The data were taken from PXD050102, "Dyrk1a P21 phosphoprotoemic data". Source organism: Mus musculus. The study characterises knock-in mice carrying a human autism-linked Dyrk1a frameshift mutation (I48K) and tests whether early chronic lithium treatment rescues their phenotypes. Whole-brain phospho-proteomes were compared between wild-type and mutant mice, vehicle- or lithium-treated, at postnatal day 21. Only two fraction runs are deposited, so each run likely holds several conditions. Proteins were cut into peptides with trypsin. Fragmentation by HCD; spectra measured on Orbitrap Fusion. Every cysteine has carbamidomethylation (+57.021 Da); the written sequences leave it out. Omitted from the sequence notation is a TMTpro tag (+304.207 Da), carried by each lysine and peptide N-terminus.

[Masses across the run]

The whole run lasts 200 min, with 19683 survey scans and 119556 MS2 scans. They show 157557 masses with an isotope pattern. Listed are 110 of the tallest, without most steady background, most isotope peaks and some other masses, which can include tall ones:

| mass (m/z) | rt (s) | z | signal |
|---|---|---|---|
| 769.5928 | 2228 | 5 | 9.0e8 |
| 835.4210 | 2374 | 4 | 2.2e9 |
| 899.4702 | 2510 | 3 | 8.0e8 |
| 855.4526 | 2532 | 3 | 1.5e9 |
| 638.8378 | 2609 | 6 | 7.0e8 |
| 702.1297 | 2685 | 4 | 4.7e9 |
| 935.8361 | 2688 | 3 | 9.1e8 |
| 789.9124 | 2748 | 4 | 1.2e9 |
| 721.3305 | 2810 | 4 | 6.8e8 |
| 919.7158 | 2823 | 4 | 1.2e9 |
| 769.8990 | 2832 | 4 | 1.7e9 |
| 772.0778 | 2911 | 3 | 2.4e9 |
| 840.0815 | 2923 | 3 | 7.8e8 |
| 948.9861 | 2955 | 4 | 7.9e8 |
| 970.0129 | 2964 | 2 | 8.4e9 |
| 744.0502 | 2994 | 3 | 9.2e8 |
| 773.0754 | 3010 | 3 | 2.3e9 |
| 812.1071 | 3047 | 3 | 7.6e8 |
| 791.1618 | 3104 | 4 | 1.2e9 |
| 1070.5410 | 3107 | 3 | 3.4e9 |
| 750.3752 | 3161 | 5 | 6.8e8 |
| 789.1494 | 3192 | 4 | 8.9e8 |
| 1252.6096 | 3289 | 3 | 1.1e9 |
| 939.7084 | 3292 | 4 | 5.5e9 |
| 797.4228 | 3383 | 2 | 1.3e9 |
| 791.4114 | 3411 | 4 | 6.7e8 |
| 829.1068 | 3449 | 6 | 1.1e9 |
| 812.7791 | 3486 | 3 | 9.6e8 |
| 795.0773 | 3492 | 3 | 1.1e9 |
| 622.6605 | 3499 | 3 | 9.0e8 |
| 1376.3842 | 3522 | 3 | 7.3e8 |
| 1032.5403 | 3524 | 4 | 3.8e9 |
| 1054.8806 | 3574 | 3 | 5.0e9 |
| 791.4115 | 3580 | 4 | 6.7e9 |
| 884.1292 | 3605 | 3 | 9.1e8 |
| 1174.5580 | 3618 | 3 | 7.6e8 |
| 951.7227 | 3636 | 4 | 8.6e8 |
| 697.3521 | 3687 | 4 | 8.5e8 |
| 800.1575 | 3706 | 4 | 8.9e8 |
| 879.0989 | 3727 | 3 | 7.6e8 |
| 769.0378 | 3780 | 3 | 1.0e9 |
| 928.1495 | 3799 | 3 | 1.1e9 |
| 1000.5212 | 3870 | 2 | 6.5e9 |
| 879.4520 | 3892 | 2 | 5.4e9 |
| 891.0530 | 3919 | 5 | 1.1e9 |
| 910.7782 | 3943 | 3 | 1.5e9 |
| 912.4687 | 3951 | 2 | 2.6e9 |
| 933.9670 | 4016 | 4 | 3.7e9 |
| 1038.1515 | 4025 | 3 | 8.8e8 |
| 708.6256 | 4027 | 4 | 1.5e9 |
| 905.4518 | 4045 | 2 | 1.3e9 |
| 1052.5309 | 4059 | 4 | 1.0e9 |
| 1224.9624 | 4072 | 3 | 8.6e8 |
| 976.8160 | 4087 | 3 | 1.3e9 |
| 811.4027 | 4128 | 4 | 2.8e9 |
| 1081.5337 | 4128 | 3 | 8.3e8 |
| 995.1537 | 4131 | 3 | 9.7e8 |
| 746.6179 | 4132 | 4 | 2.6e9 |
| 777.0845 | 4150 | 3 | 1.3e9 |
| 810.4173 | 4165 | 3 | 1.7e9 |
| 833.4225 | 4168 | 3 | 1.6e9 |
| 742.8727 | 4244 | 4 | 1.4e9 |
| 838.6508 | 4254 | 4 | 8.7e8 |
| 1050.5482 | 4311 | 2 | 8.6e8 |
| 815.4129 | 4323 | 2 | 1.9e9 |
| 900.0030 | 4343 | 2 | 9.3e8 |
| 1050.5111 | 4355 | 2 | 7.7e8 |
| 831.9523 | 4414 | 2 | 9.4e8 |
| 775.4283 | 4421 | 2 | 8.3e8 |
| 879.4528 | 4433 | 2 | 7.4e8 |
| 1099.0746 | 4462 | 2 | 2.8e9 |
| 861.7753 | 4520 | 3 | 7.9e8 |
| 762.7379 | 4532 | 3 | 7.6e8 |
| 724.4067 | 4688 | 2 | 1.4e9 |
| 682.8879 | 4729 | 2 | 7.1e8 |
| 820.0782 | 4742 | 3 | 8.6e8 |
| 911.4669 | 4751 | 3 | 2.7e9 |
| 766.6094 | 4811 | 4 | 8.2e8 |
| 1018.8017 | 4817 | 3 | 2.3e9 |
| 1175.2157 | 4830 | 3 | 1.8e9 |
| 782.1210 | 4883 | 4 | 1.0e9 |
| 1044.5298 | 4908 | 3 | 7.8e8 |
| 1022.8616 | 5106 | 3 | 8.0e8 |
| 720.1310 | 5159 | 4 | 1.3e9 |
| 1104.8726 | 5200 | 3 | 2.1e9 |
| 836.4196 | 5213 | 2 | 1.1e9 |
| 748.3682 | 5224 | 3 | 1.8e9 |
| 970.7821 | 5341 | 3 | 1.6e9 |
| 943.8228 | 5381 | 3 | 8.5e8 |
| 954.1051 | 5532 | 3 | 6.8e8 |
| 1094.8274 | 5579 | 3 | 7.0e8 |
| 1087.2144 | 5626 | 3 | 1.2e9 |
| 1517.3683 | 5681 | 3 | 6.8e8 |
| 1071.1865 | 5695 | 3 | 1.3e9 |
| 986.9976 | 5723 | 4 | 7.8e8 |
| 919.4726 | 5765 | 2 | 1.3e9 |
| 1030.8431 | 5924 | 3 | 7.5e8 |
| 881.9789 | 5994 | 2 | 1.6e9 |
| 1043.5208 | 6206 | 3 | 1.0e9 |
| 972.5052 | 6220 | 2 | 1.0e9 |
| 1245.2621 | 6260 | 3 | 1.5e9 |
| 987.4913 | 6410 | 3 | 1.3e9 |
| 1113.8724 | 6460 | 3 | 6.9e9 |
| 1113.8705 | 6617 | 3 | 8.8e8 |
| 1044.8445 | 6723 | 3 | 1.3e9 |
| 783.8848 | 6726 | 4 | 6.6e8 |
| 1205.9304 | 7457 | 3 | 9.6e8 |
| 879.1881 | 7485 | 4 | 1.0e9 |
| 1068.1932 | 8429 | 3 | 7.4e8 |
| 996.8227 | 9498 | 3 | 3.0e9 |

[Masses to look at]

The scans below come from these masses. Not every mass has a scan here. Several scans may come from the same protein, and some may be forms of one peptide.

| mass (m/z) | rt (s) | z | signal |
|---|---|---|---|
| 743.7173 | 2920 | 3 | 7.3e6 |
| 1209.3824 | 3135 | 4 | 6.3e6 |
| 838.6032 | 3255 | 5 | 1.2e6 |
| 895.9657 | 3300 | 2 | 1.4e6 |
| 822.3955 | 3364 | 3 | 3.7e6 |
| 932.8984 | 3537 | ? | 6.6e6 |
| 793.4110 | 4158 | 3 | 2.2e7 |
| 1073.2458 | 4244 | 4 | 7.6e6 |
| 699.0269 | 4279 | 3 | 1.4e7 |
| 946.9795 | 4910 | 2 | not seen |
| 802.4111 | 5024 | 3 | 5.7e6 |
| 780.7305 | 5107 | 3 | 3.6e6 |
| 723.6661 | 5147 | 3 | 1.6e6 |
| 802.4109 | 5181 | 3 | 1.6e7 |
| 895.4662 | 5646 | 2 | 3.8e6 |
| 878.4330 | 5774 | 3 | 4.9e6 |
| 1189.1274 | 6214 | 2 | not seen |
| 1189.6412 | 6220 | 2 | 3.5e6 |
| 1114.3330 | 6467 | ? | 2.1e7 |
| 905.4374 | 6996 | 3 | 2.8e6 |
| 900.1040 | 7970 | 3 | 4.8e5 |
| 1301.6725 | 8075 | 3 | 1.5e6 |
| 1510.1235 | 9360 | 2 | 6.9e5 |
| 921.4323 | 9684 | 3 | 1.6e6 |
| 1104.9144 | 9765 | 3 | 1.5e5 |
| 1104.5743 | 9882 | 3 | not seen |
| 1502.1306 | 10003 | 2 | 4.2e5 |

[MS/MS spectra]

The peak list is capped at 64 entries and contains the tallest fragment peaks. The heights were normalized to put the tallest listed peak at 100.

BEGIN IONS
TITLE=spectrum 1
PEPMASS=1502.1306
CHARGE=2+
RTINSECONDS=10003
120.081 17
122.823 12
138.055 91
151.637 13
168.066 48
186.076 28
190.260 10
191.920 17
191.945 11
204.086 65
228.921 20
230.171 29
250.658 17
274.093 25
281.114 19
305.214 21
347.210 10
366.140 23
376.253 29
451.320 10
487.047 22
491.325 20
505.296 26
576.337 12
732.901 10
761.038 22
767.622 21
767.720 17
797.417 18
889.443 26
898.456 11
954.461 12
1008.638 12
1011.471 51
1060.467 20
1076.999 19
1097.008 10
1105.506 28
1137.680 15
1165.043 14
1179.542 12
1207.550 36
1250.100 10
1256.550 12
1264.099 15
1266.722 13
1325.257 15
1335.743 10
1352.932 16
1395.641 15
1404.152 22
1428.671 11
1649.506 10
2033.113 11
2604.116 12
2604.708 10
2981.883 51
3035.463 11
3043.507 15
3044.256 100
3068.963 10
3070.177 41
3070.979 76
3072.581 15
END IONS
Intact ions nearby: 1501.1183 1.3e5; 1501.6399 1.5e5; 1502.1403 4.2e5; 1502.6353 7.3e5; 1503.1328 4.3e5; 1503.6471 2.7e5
Annotation:
y2: 281.114
b1: 376.253
b2: 505.296
b3: 576.337
b4: 1008.638
b5: 1137.680
b6: 1266.722
b7-98: 1335.743
b13-98(2+): 1060.467
b17-98(2+): 1256.550
immonium F: 120.081
whole tag: 305.214
Candidates, best first:
#1 AEAKEES[Phospho]EES[Phospho]DEDMGFGLFD | probable, 90%

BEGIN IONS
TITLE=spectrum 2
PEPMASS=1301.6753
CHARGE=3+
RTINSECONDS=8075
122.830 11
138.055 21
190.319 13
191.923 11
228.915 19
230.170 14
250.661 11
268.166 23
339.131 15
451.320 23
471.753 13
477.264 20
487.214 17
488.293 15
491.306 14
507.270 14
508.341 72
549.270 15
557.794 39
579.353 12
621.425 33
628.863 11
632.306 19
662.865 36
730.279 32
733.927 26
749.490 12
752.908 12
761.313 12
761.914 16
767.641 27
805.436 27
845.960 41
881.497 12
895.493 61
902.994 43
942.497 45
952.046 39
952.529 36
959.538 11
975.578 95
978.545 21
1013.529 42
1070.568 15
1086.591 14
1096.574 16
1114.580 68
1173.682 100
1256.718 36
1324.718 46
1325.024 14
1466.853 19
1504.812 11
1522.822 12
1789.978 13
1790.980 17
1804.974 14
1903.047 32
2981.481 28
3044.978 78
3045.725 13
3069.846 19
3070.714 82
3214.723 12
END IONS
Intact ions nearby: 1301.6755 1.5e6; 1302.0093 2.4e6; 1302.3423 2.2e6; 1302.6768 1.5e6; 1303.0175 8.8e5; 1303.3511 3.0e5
Annotation:
y1: 451.320
y2: 508.341
y3: 621.425
y4: 749.490
y6: 975.578
y6(2+): 488.293
y8: 1173.682
b2: 477.264
b5: 805.436
b6: 942.497
b6(2+): 471.753
b7: 1013.529
b7(2+): 507.270
b8: 1114.580
b8(2+): 557.794
b10: 1324.718
b10(2+): 662.865
b12: 1522.822
b12(2+): 761.914
b14(2+): 845.960
b15: 1789.978
b15(2+): 895.493
b16: 1903.047
b19(2+): 1086.591
y9-98: 1256.718
y9-98(2+): 628.863
y11-98: 1466.853
y11-98(2+): 733.927
b8-18: 1096.574
b12-18: 1504.812
b12-18(2+): 752.908
internal PAV: 268.166
internal PTPAVL: 579.353
b15 isotope: 1790.980
Candidates, best first:
#1 GDLSQHATPLPTPAVLPGDS[Phospho]PIT[Phospho]PTPEQIGK | secure, 98%

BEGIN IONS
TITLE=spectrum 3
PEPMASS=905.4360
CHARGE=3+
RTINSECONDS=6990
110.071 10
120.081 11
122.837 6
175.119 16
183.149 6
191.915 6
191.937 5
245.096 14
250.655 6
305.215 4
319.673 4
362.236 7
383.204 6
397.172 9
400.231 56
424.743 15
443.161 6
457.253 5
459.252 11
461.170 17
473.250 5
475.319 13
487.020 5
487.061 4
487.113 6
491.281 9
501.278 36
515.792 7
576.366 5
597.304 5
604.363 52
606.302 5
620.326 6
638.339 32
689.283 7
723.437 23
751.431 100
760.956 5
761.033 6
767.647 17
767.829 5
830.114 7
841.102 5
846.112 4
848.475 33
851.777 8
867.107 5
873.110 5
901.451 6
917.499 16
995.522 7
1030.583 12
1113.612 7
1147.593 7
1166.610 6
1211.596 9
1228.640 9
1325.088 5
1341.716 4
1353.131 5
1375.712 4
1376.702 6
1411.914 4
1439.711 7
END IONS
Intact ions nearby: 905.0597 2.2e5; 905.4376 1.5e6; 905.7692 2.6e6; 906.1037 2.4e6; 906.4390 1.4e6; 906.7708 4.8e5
Annotation:
y1: 175.119
y3: 400.231
y4: 501.278
y5: 638.339
y5(2+): 319.673
y7(2+): 424.743
b1: 362.236
b2: 475.319
b3: 604.363
b4: 751.431
b6: 995.522
b8: 1211.596
b10: 1439.711
y3-17: 383.204
y5-18: 620.326
y8-98: 917.499
y8-98(2+): 459.252
y9-98: 1030.583
y9-98(2+): 515.792
b8-64: 1147.593
b10-64: 1375.712
a3: 576.366
a4: 723.437
internal PM[Oxidation]: 245.096
internal PM[Oxidation]TD: 461.170
internal PM[Oxidation]TDLD: 689.283
immonium H: 110.071
immonium F: 120.081
whole tag: 305.215
Candidates, best first:
#1 GLEFPM[Oxidation]TDLDM[Oxidation]LS[Phospho]PIHTPQR | secure, 99%

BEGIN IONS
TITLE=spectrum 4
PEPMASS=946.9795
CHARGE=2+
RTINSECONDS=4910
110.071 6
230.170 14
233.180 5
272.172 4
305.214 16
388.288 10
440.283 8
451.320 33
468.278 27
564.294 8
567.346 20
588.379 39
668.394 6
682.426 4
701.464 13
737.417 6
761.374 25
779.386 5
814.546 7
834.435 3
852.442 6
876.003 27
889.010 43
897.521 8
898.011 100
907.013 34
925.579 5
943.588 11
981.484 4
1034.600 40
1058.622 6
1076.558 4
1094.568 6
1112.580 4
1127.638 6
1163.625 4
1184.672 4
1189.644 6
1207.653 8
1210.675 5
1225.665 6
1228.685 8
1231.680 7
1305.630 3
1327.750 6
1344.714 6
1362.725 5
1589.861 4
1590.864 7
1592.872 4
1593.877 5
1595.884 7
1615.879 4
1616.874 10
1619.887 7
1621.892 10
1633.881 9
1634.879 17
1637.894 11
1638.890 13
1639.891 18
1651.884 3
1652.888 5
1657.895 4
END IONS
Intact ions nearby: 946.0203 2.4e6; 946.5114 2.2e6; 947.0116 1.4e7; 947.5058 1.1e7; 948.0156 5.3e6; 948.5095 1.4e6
Annotation:
y2: 272.172
y6: 682.426
y10: 1034.600
b3: 564.294
y13-98: 1231.680
b6-98: 761.374
whole tag: 305.214
Candidates, best first:
#1 GSDGAS[Phospho]PPASPSIIPR | probable, 85%

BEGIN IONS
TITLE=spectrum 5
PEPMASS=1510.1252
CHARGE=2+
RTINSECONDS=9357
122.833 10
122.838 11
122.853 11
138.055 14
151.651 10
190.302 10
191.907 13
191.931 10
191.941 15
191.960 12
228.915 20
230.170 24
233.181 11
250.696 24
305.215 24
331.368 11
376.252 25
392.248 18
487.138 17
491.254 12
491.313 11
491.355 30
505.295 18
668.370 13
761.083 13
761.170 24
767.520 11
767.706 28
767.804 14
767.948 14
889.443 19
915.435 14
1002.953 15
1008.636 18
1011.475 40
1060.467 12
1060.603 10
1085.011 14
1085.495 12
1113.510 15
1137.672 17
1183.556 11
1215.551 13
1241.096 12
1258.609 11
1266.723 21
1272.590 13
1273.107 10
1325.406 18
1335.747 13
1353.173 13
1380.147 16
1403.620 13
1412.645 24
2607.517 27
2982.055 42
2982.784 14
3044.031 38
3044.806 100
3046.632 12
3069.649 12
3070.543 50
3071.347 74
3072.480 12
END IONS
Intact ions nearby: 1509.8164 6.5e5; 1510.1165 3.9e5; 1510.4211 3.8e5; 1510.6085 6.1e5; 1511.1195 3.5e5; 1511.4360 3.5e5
Against scan 1, this peptide measures about 15.99 Da heavier. The peaks in common include scan 1's b1, b2, b4, b5 and b6.
Annotation:
b1: 376.252
b2: 505.295
b4: 1008.636
b5: 1137.672
b6: 1266.723
b7-98: 1335.747
b12-98(2+): 1002.953
b13-98(2+): 1060.467
whole tag: 305.215
Candidates, best first:
#1 AEAKEES[Phospho]EES[Phospho]DEDM[Oxidation]GFGLFD | probable, 90%

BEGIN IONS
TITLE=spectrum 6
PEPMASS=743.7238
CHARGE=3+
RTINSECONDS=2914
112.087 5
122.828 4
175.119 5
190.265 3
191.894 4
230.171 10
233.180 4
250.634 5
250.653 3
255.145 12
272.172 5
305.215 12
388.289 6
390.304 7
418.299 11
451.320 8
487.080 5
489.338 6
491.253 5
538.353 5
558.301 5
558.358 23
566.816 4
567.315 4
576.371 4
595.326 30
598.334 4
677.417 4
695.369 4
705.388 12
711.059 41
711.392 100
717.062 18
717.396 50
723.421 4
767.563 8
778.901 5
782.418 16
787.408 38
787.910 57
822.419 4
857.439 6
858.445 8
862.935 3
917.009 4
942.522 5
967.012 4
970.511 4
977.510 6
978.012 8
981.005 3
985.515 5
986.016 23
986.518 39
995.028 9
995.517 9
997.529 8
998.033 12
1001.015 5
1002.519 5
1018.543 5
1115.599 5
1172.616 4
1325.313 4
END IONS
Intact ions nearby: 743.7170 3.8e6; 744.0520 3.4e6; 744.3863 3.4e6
Annotation:
y1: 175.119
y2: 272.172
y6: 598.334
y8: 782.418
y11(2+): 566.816
y12(2+): 595.326
y14(2+): 695.369
y16(2+): 787.408
b1: 418.299
b2: 489.338
y2-17: 255.145
y10-17: 1018.543
y11-17: 1115.599
y11-17(2+): 558.301
y12-17: 1172.616
y16-17(2+): 778.901
y18-98(2+): 857.439
b3-98: 558.358
b5-18: 822.419
b7-98: 942.522
a1: 390.304
precursor-98(3+): 711.059
immonium R-17: 112.087
whole tag: 305.215
y11(2+) isotope: 567.315
precursor-98(3+) isotope: 711.392
y16(2+) isotope: 787.910
Candidates, best first:
#1 LAS[Phospho]PSAEGPPRPSPGTAPR | probable, 95%

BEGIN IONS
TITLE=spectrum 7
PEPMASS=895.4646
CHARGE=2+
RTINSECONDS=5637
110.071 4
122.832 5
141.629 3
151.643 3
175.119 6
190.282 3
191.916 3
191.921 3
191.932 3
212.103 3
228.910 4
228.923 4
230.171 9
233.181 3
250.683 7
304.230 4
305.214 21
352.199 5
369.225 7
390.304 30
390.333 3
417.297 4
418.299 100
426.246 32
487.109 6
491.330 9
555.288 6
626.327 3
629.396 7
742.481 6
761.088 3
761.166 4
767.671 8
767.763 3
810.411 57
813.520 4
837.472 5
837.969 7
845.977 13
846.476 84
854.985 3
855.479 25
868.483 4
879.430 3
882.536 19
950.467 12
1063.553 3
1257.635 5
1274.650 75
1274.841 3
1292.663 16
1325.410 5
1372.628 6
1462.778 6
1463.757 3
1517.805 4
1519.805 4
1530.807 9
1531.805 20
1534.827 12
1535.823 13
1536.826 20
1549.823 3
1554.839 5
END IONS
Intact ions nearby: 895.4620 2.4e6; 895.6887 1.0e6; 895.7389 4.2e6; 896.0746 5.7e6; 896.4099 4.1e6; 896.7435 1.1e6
Annotation:
y1: 175.119
y3: 369.225
y4: 426.246
y5: 555.288
y6: 626.327
y8: 810.411
y13: 1372.628
b1: 418.299
b3: 629.396
b4: 742.481
b5: 813.520
y3-17: 352.199
y9-98: 879.430
y10-98: 950.467
y11-98: 1063.553
y13-98: 1274.650
b6-98: 882.536
a1: 390.304
precursor-98(2+): 846.476
internal PN: 212.103
whole tag: 305.214
Candidates, best first:
#1 LPNLAS[Phospho]PSAEGPPR | secure, 99%

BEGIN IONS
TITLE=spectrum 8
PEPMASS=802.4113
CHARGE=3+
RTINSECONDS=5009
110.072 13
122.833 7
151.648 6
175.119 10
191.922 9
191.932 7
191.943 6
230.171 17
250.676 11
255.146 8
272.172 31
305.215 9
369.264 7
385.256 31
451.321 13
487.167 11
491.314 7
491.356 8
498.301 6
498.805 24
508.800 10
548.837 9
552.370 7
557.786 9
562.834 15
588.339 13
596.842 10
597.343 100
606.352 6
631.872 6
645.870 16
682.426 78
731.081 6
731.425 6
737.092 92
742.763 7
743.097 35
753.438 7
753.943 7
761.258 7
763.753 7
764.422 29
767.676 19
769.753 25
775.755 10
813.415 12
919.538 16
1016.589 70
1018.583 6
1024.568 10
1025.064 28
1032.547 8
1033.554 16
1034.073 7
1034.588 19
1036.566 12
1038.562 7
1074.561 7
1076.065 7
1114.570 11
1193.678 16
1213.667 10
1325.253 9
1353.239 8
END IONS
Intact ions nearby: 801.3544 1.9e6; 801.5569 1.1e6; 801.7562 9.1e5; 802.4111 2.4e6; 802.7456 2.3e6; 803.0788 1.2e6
Annotation:
y1: 175.119
y2: 272.172
y3: 385.256
y6: 682.426
y10: 1114.570
y10(2+): 557.786
b1(2+): 369.264
b4(2+): 498.805
b6(2+): 562.834
y2-17: 255.146
y9-98: 919.538
y10-98: 1016.589
y10-98(2+): 508.800
b7-98: 1193.678
b7-98(2+): 597.343
b8-98(2+): 645.870
b11-98(2+): 813.415
precursor-98(3+): 769.753
whole tag: 305.215
Candidates, best first:
#1 KGSDGAS[Phospho]PPAS[Phospho]PSIIPR | secure, 99%

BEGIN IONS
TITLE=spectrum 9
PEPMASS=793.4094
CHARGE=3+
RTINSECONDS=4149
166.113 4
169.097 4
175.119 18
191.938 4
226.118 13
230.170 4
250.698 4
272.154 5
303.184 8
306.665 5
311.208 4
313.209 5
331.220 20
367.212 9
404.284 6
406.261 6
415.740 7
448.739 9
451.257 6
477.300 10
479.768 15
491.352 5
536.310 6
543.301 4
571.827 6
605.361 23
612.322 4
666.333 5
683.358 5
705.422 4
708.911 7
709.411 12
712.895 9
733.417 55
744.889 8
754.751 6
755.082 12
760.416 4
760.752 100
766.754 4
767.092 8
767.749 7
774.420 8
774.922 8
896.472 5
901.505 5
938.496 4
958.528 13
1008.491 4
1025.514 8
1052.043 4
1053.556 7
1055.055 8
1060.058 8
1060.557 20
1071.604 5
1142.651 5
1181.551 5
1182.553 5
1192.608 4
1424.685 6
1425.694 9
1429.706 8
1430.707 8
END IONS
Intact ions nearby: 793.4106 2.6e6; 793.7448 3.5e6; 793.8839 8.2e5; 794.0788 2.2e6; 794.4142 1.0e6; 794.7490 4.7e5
Annotation:
y1: 175.119
y2: 331.220
y2(2+): 166.113
y4: 543.301
y4(2+): 272.154
b1: 406.261
b2: 477.300
b3: 605.361
b4: 733.417
b6: 901.505
b7: 958.528
b8: 1071.604
b9: 1142.651
y2-18: 313.209
y5-98: 612.322
y5-98(2+): 306.665
y6-98: 683.358
y8-98: 896.472
y8-98(2+): 448.739
y9-98: 1025.514
y15-98(2+): 774.420
a4: 705.422
precursor-98(3+): 760.752
internal PA: 169.097
internal QP: 226.118
y15-98(2+) isotope: 774.922
Candidates, best first:
#1 TAQQPAGLALENVAS[Phospho]PDRR | secure, 99%

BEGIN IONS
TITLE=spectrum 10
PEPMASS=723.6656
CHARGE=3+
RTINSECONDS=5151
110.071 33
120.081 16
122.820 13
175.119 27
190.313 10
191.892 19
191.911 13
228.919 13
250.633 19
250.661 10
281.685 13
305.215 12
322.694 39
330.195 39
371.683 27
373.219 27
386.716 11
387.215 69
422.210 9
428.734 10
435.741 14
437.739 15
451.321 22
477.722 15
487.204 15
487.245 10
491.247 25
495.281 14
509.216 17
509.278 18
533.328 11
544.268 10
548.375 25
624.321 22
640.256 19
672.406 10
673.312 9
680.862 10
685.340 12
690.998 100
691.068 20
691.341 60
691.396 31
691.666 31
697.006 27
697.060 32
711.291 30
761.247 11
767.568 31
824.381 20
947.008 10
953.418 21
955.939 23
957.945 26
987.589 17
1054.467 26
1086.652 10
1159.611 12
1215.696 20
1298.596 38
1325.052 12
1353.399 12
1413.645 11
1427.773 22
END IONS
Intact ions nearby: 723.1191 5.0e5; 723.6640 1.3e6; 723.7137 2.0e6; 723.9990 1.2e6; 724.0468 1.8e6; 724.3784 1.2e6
Annotation:
y1: 175.119
y4: 509.216
y5: 640.256
y6: 711.291
y7: 824.381
y8: 953.418
y9: 1054.467
y11: 1298.596
b8(2+): 673.312
b3-98(2+): 330.195
b4-98(2+): 387.215
b5-98(2+): 435.741
b6-98(2+): 509.278
b8-98(2+): 624.321
b9-98(2+): 680.862
precursor-98(3+): 690.998
immonium F: 120.081
whole tag: 305.215
Candidates, best first:
#1 RES[Phospho]NPFTEIAMSSCR | secure, 99%

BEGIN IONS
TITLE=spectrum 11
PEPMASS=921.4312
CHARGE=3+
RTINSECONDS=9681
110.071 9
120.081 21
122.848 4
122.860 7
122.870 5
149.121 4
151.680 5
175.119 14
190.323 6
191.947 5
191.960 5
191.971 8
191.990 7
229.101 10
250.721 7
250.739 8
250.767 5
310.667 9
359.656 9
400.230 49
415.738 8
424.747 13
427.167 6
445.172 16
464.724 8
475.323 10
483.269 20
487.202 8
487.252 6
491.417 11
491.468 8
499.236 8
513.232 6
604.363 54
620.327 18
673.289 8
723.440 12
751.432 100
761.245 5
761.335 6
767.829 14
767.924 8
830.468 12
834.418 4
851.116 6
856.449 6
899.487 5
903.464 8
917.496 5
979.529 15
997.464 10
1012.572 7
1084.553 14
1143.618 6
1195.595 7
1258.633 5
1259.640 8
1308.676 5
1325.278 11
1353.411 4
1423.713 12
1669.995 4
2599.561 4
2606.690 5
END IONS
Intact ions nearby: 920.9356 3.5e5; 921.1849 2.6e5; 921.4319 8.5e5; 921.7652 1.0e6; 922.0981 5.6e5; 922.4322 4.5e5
Relative to scan 3, the neutral mass is about 47.99 Da heavier. The peaks in common include that scan's b2, b3, b4, y1 and y3.
Annotation:
y1: 175.119
y3: 400.230
y5(2+): 359.656
y7(2+): 464.724
b2: 475.323
b3: 604.363
b4: 751.432
b6: 979.529
b8: 1195.595
b9: 1308.676
b10: 1423.713
y4-98: 483.269
y5-98: 620.327
y5-98(2+): 310.667
y7-98(2+): 415.738
y8-98: 997.464
y8-98(2+): 499.236
b5-18: 830.468
a4: 723.440
internal PM: 229.101
internal PMTD: 445.172
internal LEFP: 487.252
internal PMTDLD: 673.289
immonium H: 110.071
immonium F: 120.081
Candidates, best first:
#1 GLEFPMTDLDMLS[Phospho]PIHT[Phospho]PQR | secure, 99%

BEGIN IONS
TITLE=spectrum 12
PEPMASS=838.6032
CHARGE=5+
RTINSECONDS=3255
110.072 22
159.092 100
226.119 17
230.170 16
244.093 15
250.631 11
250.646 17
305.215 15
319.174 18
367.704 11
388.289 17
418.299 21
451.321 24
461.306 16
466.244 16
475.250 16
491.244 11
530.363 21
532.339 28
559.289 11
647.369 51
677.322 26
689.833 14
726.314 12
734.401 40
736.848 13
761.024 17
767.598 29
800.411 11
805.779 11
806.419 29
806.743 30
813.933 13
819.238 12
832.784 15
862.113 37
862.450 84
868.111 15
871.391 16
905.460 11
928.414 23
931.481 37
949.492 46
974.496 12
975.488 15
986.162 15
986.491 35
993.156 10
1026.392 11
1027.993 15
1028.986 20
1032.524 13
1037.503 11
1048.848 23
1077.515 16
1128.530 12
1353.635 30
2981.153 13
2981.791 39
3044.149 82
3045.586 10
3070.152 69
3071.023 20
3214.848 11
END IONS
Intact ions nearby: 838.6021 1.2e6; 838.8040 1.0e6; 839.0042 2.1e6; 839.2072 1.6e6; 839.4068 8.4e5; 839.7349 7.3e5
Annotation:
y3: 319.174
y9: 1026.392
y13(2+): 726.314
b1: 418.299
b2: 532.339
b3: 647.369
b4: 734.401
b6: 949.492
y8-98: 871.391
y9-98: 928.414
y11-98: 1128.530
y13-98: 1353.635
y13-98(2+): 677.322
y20-98(2+): 1027.993
b6-18: 931.481
immonium H: 110.072
immonium W: 159.092
whole tag: 305.215
Candidates, best first:
#1 LNDSQSWNEEPKPGHSSVHPQSLGPS[Phospho]QEEGSR | probable, 85%
#2 LNDSQSWNEEPKPGHSSVHPQSLGPSQEEGS[Phospho]R | outside chance, 5%

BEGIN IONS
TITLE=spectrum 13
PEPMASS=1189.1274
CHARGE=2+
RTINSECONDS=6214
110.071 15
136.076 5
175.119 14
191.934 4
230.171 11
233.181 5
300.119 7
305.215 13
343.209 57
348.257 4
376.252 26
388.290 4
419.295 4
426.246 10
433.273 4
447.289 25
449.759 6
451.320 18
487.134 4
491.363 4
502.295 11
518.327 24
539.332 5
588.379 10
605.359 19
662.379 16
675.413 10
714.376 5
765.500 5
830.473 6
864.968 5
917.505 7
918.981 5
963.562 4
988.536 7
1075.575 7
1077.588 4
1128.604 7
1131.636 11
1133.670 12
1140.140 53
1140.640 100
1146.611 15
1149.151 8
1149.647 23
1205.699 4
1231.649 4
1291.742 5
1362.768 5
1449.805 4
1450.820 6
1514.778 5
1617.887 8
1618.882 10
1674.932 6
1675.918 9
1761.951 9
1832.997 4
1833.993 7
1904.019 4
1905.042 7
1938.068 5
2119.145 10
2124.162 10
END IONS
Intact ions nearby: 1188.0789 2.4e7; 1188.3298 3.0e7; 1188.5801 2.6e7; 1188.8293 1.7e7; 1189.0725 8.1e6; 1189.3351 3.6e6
Annotation:
y1: 175.119
y3: 343.209
y11: 1231.649
b1: 376.252
b2: 447.289
b3: 518.327
b4: 605.359
b5: 662.379
b7: 830.473
b8: 917.505
b9: 988.536
b10: 1075.575
b11: 1146.611
b15: 1514.778
y4-98: 426.246
y5-98: 539.332
y7-98: 765.500
y11-98: 1133.670
y13-98: 1291.742
y14-98: 1362.768
y15-98: 1449.805
y17-98: 1617.887
y18-98: 1674.932
y19-98: 1761.951
y20-98: 1832.997
y21-98: 1904.019
b11-18: 1128.604
a1: 348.257
a2: 419.295
precursor-98(2+): 1140.140
whole tag: 305.215
precursor-98(2+) isotope: 1140.640
y15-98 isotope: 1450.820
y17-98 isotope: 1618.882
y20-98 isotope: 1833.993
Candidates, best first:
#1 AAASGPASASAPAAEILLT[Phospho]PAR | secure, 99%

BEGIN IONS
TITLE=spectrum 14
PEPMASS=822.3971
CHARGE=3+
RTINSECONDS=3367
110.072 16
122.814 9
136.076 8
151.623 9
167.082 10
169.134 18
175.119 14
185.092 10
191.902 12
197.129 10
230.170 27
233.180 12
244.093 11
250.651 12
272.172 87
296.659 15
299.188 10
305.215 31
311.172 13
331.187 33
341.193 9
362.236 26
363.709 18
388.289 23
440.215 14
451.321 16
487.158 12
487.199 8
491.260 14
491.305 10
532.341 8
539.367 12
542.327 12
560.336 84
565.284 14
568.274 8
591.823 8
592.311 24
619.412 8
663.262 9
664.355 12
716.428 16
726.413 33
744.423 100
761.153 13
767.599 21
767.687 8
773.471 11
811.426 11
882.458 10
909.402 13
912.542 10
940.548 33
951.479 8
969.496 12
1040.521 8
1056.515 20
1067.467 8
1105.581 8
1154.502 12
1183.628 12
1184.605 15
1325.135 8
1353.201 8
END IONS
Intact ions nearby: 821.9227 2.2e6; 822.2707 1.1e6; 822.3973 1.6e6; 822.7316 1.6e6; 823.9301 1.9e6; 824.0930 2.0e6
Annotation:
y1: 175.119
y2: 272.172
y5: 663.262
y7: 909.402
y9: 1067.467
y10: 1154.502
b1: 362.236
b3: 560.336
b5: 744.423
b7: 940.548
b9: 1183.628
y3-98: 341.193
y5-98: 565.284
y6-98: 664.355
y7-98: 811.426
y8-98: 882.458
y9-98: 969.496
y10-98: 1056.515
b3-18: 542.327
b5-18: 726.413
a3: 532.341
a5: 716.428
a7: 912.542
internal PS-18: 167.082
internal PV-28: 169.134
internal PS: 185.092
internal PV: 197.129
internal NE: 244.093
internal PVN: 311.172
internal PVNE: 440.215
internal PVNEQ: 568.274
immonium H: 110.072
whole tag: 305.215
Candidates, best first:
#1 GPTPSPVNEQSSAFVHSS[Phospho]PR | secure, 98%

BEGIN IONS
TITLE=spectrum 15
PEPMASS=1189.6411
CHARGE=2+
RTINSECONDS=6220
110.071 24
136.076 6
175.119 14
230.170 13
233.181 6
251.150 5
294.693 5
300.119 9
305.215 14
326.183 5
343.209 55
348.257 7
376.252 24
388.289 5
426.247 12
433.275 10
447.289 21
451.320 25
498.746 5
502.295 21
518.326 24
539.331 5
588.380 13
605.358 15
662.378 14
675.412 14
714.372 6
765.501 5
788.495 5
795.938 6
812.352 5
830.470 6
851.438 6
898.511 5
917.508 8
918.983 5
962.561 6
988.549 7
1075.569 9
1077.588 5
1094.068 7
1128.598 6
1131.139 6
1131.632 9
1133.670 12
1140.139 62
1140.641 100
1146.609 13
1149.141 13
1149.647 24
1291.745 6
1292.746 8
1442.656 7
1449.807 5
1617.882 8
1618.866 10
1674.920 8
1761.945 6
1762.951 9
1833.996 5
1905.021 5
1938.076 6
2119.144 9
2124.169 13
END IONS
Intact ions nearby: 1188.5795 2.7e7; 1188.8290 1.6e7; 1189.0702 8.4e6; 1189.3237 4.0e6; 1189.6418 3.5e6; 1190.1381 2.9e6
Annotation:
y1: 175.119
y3: 343.209
b1: 376.252
b2: 447.289
b3: 518.326
b4: 605.358
b5: 662.378
b7: 830.470
b8: 917.508
b10: 1075.569
b11: 1146.609
y3-17: 326.183
y4-98: 426.247
y5-98: 539.331
y7-98: 765.501
y11-98: 1133.670
y13-98: 1291.745
y15-98: 1449.807
y18-98: 1674.920
y19-98: 1761.945
b11-18: 1128.598
a1: 348.257
precursor-98(2+): 1140.139
whole tag: 305.215
precursor-98(2+) isotope: 1140.641
y13-98 isotope: 1292.746
y19-98 isotope: 1762.951
Candidates, best first:
#1 AAASGPASASAPAAEILLT[Phospho]PAR at M+1 | secure, 99%

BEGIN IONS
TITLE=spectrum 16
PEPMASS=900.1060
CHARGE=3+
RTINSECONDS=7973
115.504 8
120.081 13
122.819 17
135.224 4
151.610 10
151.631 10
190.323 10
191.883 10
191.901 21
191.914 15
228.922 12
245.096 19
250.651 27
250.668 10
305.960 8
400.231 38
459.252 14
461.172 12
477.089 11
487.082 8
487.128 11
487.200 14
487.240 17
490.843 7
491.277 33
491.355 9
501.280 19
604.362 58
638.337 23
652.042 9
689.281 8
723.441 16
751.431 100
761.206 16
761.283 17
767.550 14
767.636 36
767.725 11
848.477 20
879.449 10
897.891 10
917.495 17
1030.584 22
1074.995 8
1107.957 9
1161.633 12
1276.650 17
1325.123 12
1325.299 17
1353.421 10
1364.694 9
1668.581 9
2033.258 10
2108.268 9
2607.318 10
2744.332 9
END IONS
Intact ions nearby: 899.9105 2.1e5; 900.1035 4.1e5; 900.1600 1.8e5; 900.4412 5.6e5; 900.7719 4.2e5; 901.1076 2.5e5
Against scan 3, the neutral mass is about 15.99 Da lighter. Shared peaks include scan 3's b3, b4, y3, y4 and y5.
Annotation:
y3: 400.231
y4: 501.280
y5: 638.337
b3: 604.362
b4: 751.431
b5: 848.477
y8-98: 917.495
y8-98(2+): 459.252
y9-98: 1030.584
y11-98: 1276.650
a4: 723.441
internal PM[Oxidation]TD: 461.172
internal PM[Oxidation]TDLD: 689.281
immonium F: 120.081
Candidates, best first:
#1 GLEFPM[Oxidation]TDLDMLS[Phospho]PIHTPQR | secure, 98%

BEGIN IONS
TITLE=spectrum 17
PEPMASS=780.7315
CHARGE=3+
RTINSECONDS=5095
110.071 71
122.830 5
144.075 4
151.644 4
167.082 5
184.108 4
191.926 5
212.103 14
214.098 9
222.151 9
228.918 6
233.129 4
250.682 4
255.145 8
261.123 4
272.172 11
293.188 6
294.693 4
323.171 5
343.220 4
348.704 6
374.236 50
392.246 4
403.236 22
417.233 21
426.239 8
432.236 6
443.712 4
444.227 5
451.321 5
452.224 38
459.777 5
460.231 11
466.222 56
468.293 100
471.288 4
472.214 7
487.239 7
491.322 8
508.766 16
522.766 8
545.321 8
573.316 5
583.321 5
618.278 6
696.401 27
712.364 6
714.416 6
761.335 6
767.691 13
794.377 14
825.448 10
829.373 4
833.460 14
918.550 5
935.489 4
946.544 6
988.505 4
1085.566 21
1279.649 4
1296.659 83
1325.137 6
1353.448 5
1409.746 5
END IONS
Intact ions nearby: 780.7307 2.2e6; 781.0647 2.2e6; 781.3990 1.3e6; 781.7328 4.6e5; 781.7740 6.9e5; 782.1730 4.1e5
Annotation:
y2: 272.172
y4: 468.293
y5: 583.321
y6: 712.364
y7: 825.448
y8: 988.505
y9: 1085.566
y11: 1296.659
y12: 1409.746
b1: 472.214
b4: 794.377
b5(2+): 466.222
b6(2+): 522.766
y2-17: 255.145
b2-98: 471.288
b4-98: 696.401
b5-98: 833.460
b5-98(2+): 417.233
b6-98: 946.544
internal PN-28: 184.108
internal PN: 212.103
internal PY-28: 233.129
internal PY: 261.123
internal PPQ: 323.171
internal PPQH: 460.231
internal PPQHI: 573.316
internal PYLED: 618.278
immonium H: 110.071
Candidates, best first:
#1 S[Phospho]PPQHIPNPYLEDPVPR | secure, 99%

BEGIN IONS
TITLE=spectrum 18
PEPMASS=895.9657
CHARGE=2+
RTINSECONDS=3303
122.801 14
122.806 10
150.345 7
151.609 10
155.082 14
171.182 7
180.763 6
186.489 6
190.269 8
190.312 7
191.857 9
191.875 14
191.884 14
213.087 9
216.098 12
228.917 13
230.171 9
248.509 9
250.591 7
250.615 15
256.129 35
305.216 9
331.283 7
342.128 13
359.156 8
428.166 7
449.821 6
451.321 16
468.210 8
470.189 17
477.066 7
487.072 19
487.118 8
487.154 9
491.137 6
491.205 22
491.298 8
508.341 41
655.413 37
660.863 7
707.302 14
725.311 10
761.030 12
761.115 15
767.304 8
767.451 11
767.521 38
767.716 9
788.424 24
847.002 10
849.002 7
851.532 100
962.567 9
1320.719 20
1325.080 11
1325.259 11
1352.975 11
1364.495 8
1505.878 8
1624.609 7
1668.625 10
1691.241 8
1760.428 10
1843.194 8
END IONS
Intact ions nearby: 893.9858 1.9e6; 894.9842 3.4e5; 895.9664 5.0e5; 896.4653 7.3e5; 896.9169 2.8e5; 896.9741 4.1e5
Annotation: none made
Candidates, best first: none found

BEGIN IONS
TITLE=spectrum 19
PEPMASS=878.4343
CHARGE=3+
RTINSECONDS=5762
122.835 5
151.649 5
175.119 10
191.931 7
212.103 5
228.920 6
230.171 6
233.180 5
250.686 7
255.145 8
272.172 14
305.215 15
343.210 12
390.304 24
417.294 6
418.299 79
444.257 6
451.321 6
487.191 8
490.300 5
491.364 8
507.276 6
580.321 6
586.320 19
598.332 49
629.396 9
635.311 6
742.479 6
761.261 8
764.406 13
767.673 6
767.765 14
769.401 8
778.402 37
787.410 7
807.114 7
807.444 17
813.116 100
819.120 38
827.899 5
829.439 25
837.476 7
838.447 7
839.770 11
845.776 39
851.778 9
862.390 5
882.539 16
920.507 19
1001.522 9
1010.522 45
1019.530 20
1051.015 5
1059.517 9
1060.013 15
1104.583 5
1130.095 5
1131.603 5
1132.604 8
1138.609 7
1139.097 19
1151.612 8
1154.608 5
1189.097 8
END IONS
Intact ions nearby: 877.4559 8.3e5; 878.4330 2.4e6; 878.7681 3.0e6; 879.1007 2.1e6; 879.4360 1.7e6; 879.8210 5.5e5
Relative to scan 6, this peptide measures about 404.13 Da heavier. The peaks in common include that scan's b1, y1, y2 and y6.
Annotation:
y1: 175.119
y2: 272.172
y3: 343.210
y4: 444.257
y6: 598.332
y8: 862.390
y12(2+): 635.311
b1: 418.299
b3: 629.396
b4: 742.479
y2-17: 255.145
y6-18: 580.321
y8-98: 764.406
y9-98: 920.507
y12-98(2+): 586.320
y16-98(2+): 778.402
y21-98(2+): 1059.517
b6-98: 882.539
b14-98(2+): 837.476
a1: 390.304
precursor-98(3+): 845.776
internal PN: 212.103
whole tag: 305.215
y21-98(2+) isotope: 1060.013
Candidates, best first:
#1 LPNLAS[Phospho]PSAEGPPRPS[Phospho]PGTAPR | secure, 99%

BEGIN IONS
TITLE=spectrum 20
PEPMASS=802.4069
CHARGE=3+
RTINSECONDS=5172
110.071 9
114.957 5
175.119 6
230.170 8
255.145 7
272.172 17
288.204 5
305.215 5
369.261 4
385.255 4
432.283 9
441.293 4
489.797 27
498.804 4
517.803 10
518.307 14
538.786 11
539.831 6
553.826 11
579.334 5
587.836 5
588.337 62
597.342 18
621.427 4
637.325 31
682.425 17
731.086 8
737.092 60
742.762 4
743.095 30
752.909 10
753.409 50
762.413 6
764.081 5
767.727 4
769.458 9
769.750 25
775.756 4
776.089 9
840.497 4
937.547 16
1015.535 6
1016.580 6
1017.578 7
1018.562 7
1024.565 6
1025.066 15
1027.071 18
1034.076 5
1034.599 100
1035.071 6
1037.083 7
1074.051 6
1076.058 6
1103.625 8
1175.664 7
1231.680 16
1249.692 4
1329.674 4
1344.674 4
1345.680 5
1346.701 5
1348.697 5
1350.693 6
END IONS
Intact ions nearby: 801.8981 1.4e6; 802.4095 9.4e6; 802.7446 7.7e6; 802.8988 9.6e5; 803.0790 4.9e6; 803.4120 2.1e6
The same precursor as scan 8, but 3 min later. A modification may sit on another residue here, which would move the fragments between the two sites. Shared peaks include scan 8's b1(2+), y1, y2, y3 and y6.
Annotation:
y1: 175.119
y2: 272.172
y3: 385.255
y6: 682.425
y7: 769.458
y8: 840.497
y9: 937.547
y10: 1034.599
y10(2+): 517.803
b1(2+): 369.261
b4(2+): 538.786
y2-17: 255.145
y10-18: 1016.580
y10-17: 1017.578
y11-98: 1103.625
y12-98(2+): 587.836
y13-98: 1231.680
y14-98: 1346.701
b3-98(2+): 432.283
b4-98(2+): 489.797
b5-98(2+): 518.307
b6-98(2+): 553.826
b7-98(2+): 637.325
precursor-98(3+): 769.750
whole tag: 305.215
Candidates, best first:
#1 KGS[Phospho]DGAS[Phospho]PPASPSIIPR | secure, 99%

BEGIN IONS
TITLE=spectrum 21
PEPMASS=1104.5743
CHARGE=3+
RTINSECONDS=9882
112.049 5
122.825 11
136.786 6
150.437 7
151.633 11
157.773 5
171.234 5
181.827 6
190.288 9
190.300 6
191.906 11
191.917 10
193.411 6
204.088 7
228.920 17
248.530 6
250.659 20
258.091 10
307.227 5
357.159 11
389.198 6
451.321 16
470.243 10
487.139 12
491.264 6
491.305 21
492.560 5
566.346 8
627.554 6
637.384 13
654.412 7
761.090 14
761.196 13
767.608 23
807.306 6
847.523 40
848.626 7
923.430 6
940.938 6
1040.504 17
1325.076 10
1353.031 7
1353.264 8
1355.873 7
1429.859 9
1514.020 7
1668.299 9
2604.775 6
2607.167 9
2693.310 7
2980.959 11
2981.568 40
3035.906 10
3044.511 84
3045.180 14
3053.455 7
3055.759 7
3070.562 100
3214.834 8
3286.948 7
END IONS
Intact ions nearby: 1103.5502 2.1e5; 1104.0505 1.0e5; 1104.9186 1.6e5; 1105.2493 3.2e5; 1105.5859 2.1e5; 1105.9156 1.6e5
Annotation:
y1: 451.321
y2: 566.346
y3: 637.384
y5: 847.523
y10: 1429.859
b6: 1040.504
b5-18: 923.430
Candidates, best first:
#1 ET[Phospho]PTQVGNGGDTEVLPCVLLPLADK | probable, 85%

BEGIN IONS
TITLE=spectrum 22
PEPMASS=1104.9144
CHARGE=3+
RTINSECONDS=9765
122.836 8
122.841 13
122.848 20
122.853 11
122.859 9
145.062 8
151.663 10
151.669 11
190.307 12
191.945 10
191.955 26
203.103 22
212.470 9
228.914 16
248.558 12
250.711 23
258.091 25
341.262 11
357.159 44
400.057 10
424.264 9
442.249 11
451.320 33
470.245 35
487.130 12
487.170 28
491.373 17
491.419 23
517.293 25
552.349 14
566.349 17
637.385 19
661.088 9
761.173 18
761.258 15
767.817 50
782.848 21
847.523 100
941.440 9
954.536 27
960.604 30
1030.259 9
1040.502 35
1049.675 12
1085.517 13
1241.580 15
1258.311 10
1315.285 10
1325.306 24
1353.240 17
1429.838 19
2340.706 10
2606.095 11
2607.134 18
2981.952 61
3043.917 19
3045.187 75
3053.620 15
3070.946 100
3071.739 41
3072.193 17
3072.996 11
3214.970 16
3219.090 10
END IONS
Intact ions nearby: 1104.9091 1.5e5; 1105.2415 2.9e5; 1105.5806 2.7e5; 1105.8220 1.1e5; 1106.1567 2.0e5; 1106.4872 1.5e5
Annotation:
y1: 451.320
y2: 566.349
y3: 637.385
y5: 847.523
y5(2+): 424.264
y6: 960.604
y10: 1429.838
b5: 941.440
b6: 1040.502
b2-98: 517.293
internal PCV: 357.159
internal VLPC: 470.245
Candidates, best first:
#1 ET[Phospho]PTQVGNGGDTEVLPCVLLPLADK at M+1 | uncertain, 50%
#2 ET[Phospho]PTQVGN[Deamidated]GGDTEVLPCVLLPLADK | outside chance, 30%
#3 ETPT[Phospho]QVGNGGDTEVLPCVLLPLADK at M+1 | outside chance, 5%

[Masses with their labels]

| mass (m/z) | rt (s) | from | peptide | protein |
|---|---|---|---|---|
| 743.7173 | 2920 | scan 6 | LAS[Phospho]PSAEGPPRPSPGTAPR | Tom1 |
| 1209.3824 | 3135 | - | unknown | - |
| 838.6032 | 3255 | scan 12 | LNDSQSWNEEPKPGHSSVHPQSLGPS[Phospho]QEEGSR (site uncertain) | Jcad |
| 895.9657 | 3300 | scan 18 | unknown | - |
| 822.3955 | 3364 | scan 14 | GPTPSPVNEQSSAFVHSS[Phospho]PR | Jcad |
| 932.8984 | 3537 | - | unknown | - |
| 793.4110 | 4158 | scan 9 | TAQQPAGLALENVAS[Phospho]PDRR | Jcad |
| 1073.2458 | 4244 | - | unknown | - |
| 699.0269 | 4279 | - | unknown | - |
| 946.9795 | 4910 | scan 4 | GSDGAS[Phospho]PPASPSIIPR | Map3k10 |
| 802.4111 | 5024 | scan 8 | KGSDGAS[Phospho]PPAS[Phospho]PSIIPR | Map3k10 |
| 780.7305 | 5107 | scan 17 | S[Phospho]PPQHIPNPYLEDPVPR | Jcad |
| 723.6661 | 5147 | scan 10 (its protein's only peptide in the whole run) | RES[Phospho]NPFTEIAMSSCR | Kcnn2 (rests on one peptide) |
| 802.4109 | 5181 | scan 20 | KGS[Phospho]DGAS[Phospho]PPASPSIIPR | Map3k10 |
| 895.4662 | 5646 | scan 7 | LPNLAS[Phospho]PSAEGPPR | Tom1 |
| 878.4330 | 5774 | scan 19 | LPNLAS[Phospho]PSAEGPPRPS[Phospho]PGTAPR | Tom1 |
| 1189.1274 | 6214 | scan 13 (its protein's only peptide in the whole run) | AAASGPASASAPAAEILLT[Phospho]PAR | Itm2c (rests on one peptide) |
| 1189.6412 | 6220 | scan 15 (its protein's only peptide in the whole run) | AAASGPASASAPAAEILLT[Phospho]PAR at M+1 | Itm2c (rests on one peptide) |
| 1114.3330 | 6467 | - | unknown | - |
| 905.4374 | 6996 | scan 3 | GLEFPM[Oxidation]TDLDM[Oxidation]LS[Phospho]PIHTPQR | Tom1 |
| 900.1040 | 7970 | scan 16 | GLEFPM[Oxidation]TDLDMLS[Phospho]PIHTPQR | Tom1 |
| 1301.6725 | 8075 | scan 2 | GDLSQHATPLPTPAVLPGDS[Phospho]PIT[Phospho]PTPEQIGK | Tom1 |
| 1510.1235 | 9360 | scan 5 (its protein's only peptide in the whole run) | AEAKEES[Phospho]EES[Phospho]DEDM[Oxidation]GFGLFD | Rplp0 (rests on one peptide) |
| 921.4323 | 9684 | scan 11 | GLEFPMTDLDMLS[Phospho]PIHT[Phospho]PQR | Tom1 |
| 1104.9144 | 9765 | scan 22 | ET[Phospho]PTQVGNGGDTEVLPCVLLPLADK at M+1 (modification uncertain) | Jcad |
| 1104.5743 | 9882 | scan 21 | ET[Phospho]PTQVGNGGDTEVLPCVLLPLADK | Jcad |
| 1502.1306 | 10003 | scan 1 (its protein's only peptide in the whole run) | AEAKEES[Phospho]EES[Phospho]DEDMGFGLFD | Rplp0 (rests on one peptide) |

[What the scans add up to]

- Scans 2, 3, 6, 7, 11, 16 and 19: 5 peptides of Target of Myb1 membrane trafficking protein (Tom1, O88746). These scans cover residues 148-167, 189-219 and 457-478 of its 492 residues.
- Scans 4, 8 and 20: 2 peptides of Mitogen-activated protein kinase kinase kinase 10 (Map3k10, Q66L42). These scans cover residues 496-512 of its 940 residues.
- Scans 9, 12, 14, 17, 21 and 22: 5 peptides of Junctional cadherin 5-associated protein (Jcad, Q5DTX6). These scans cover residues 351-367, 482-501, 874-924 and 998-1022 of its 1320 residues.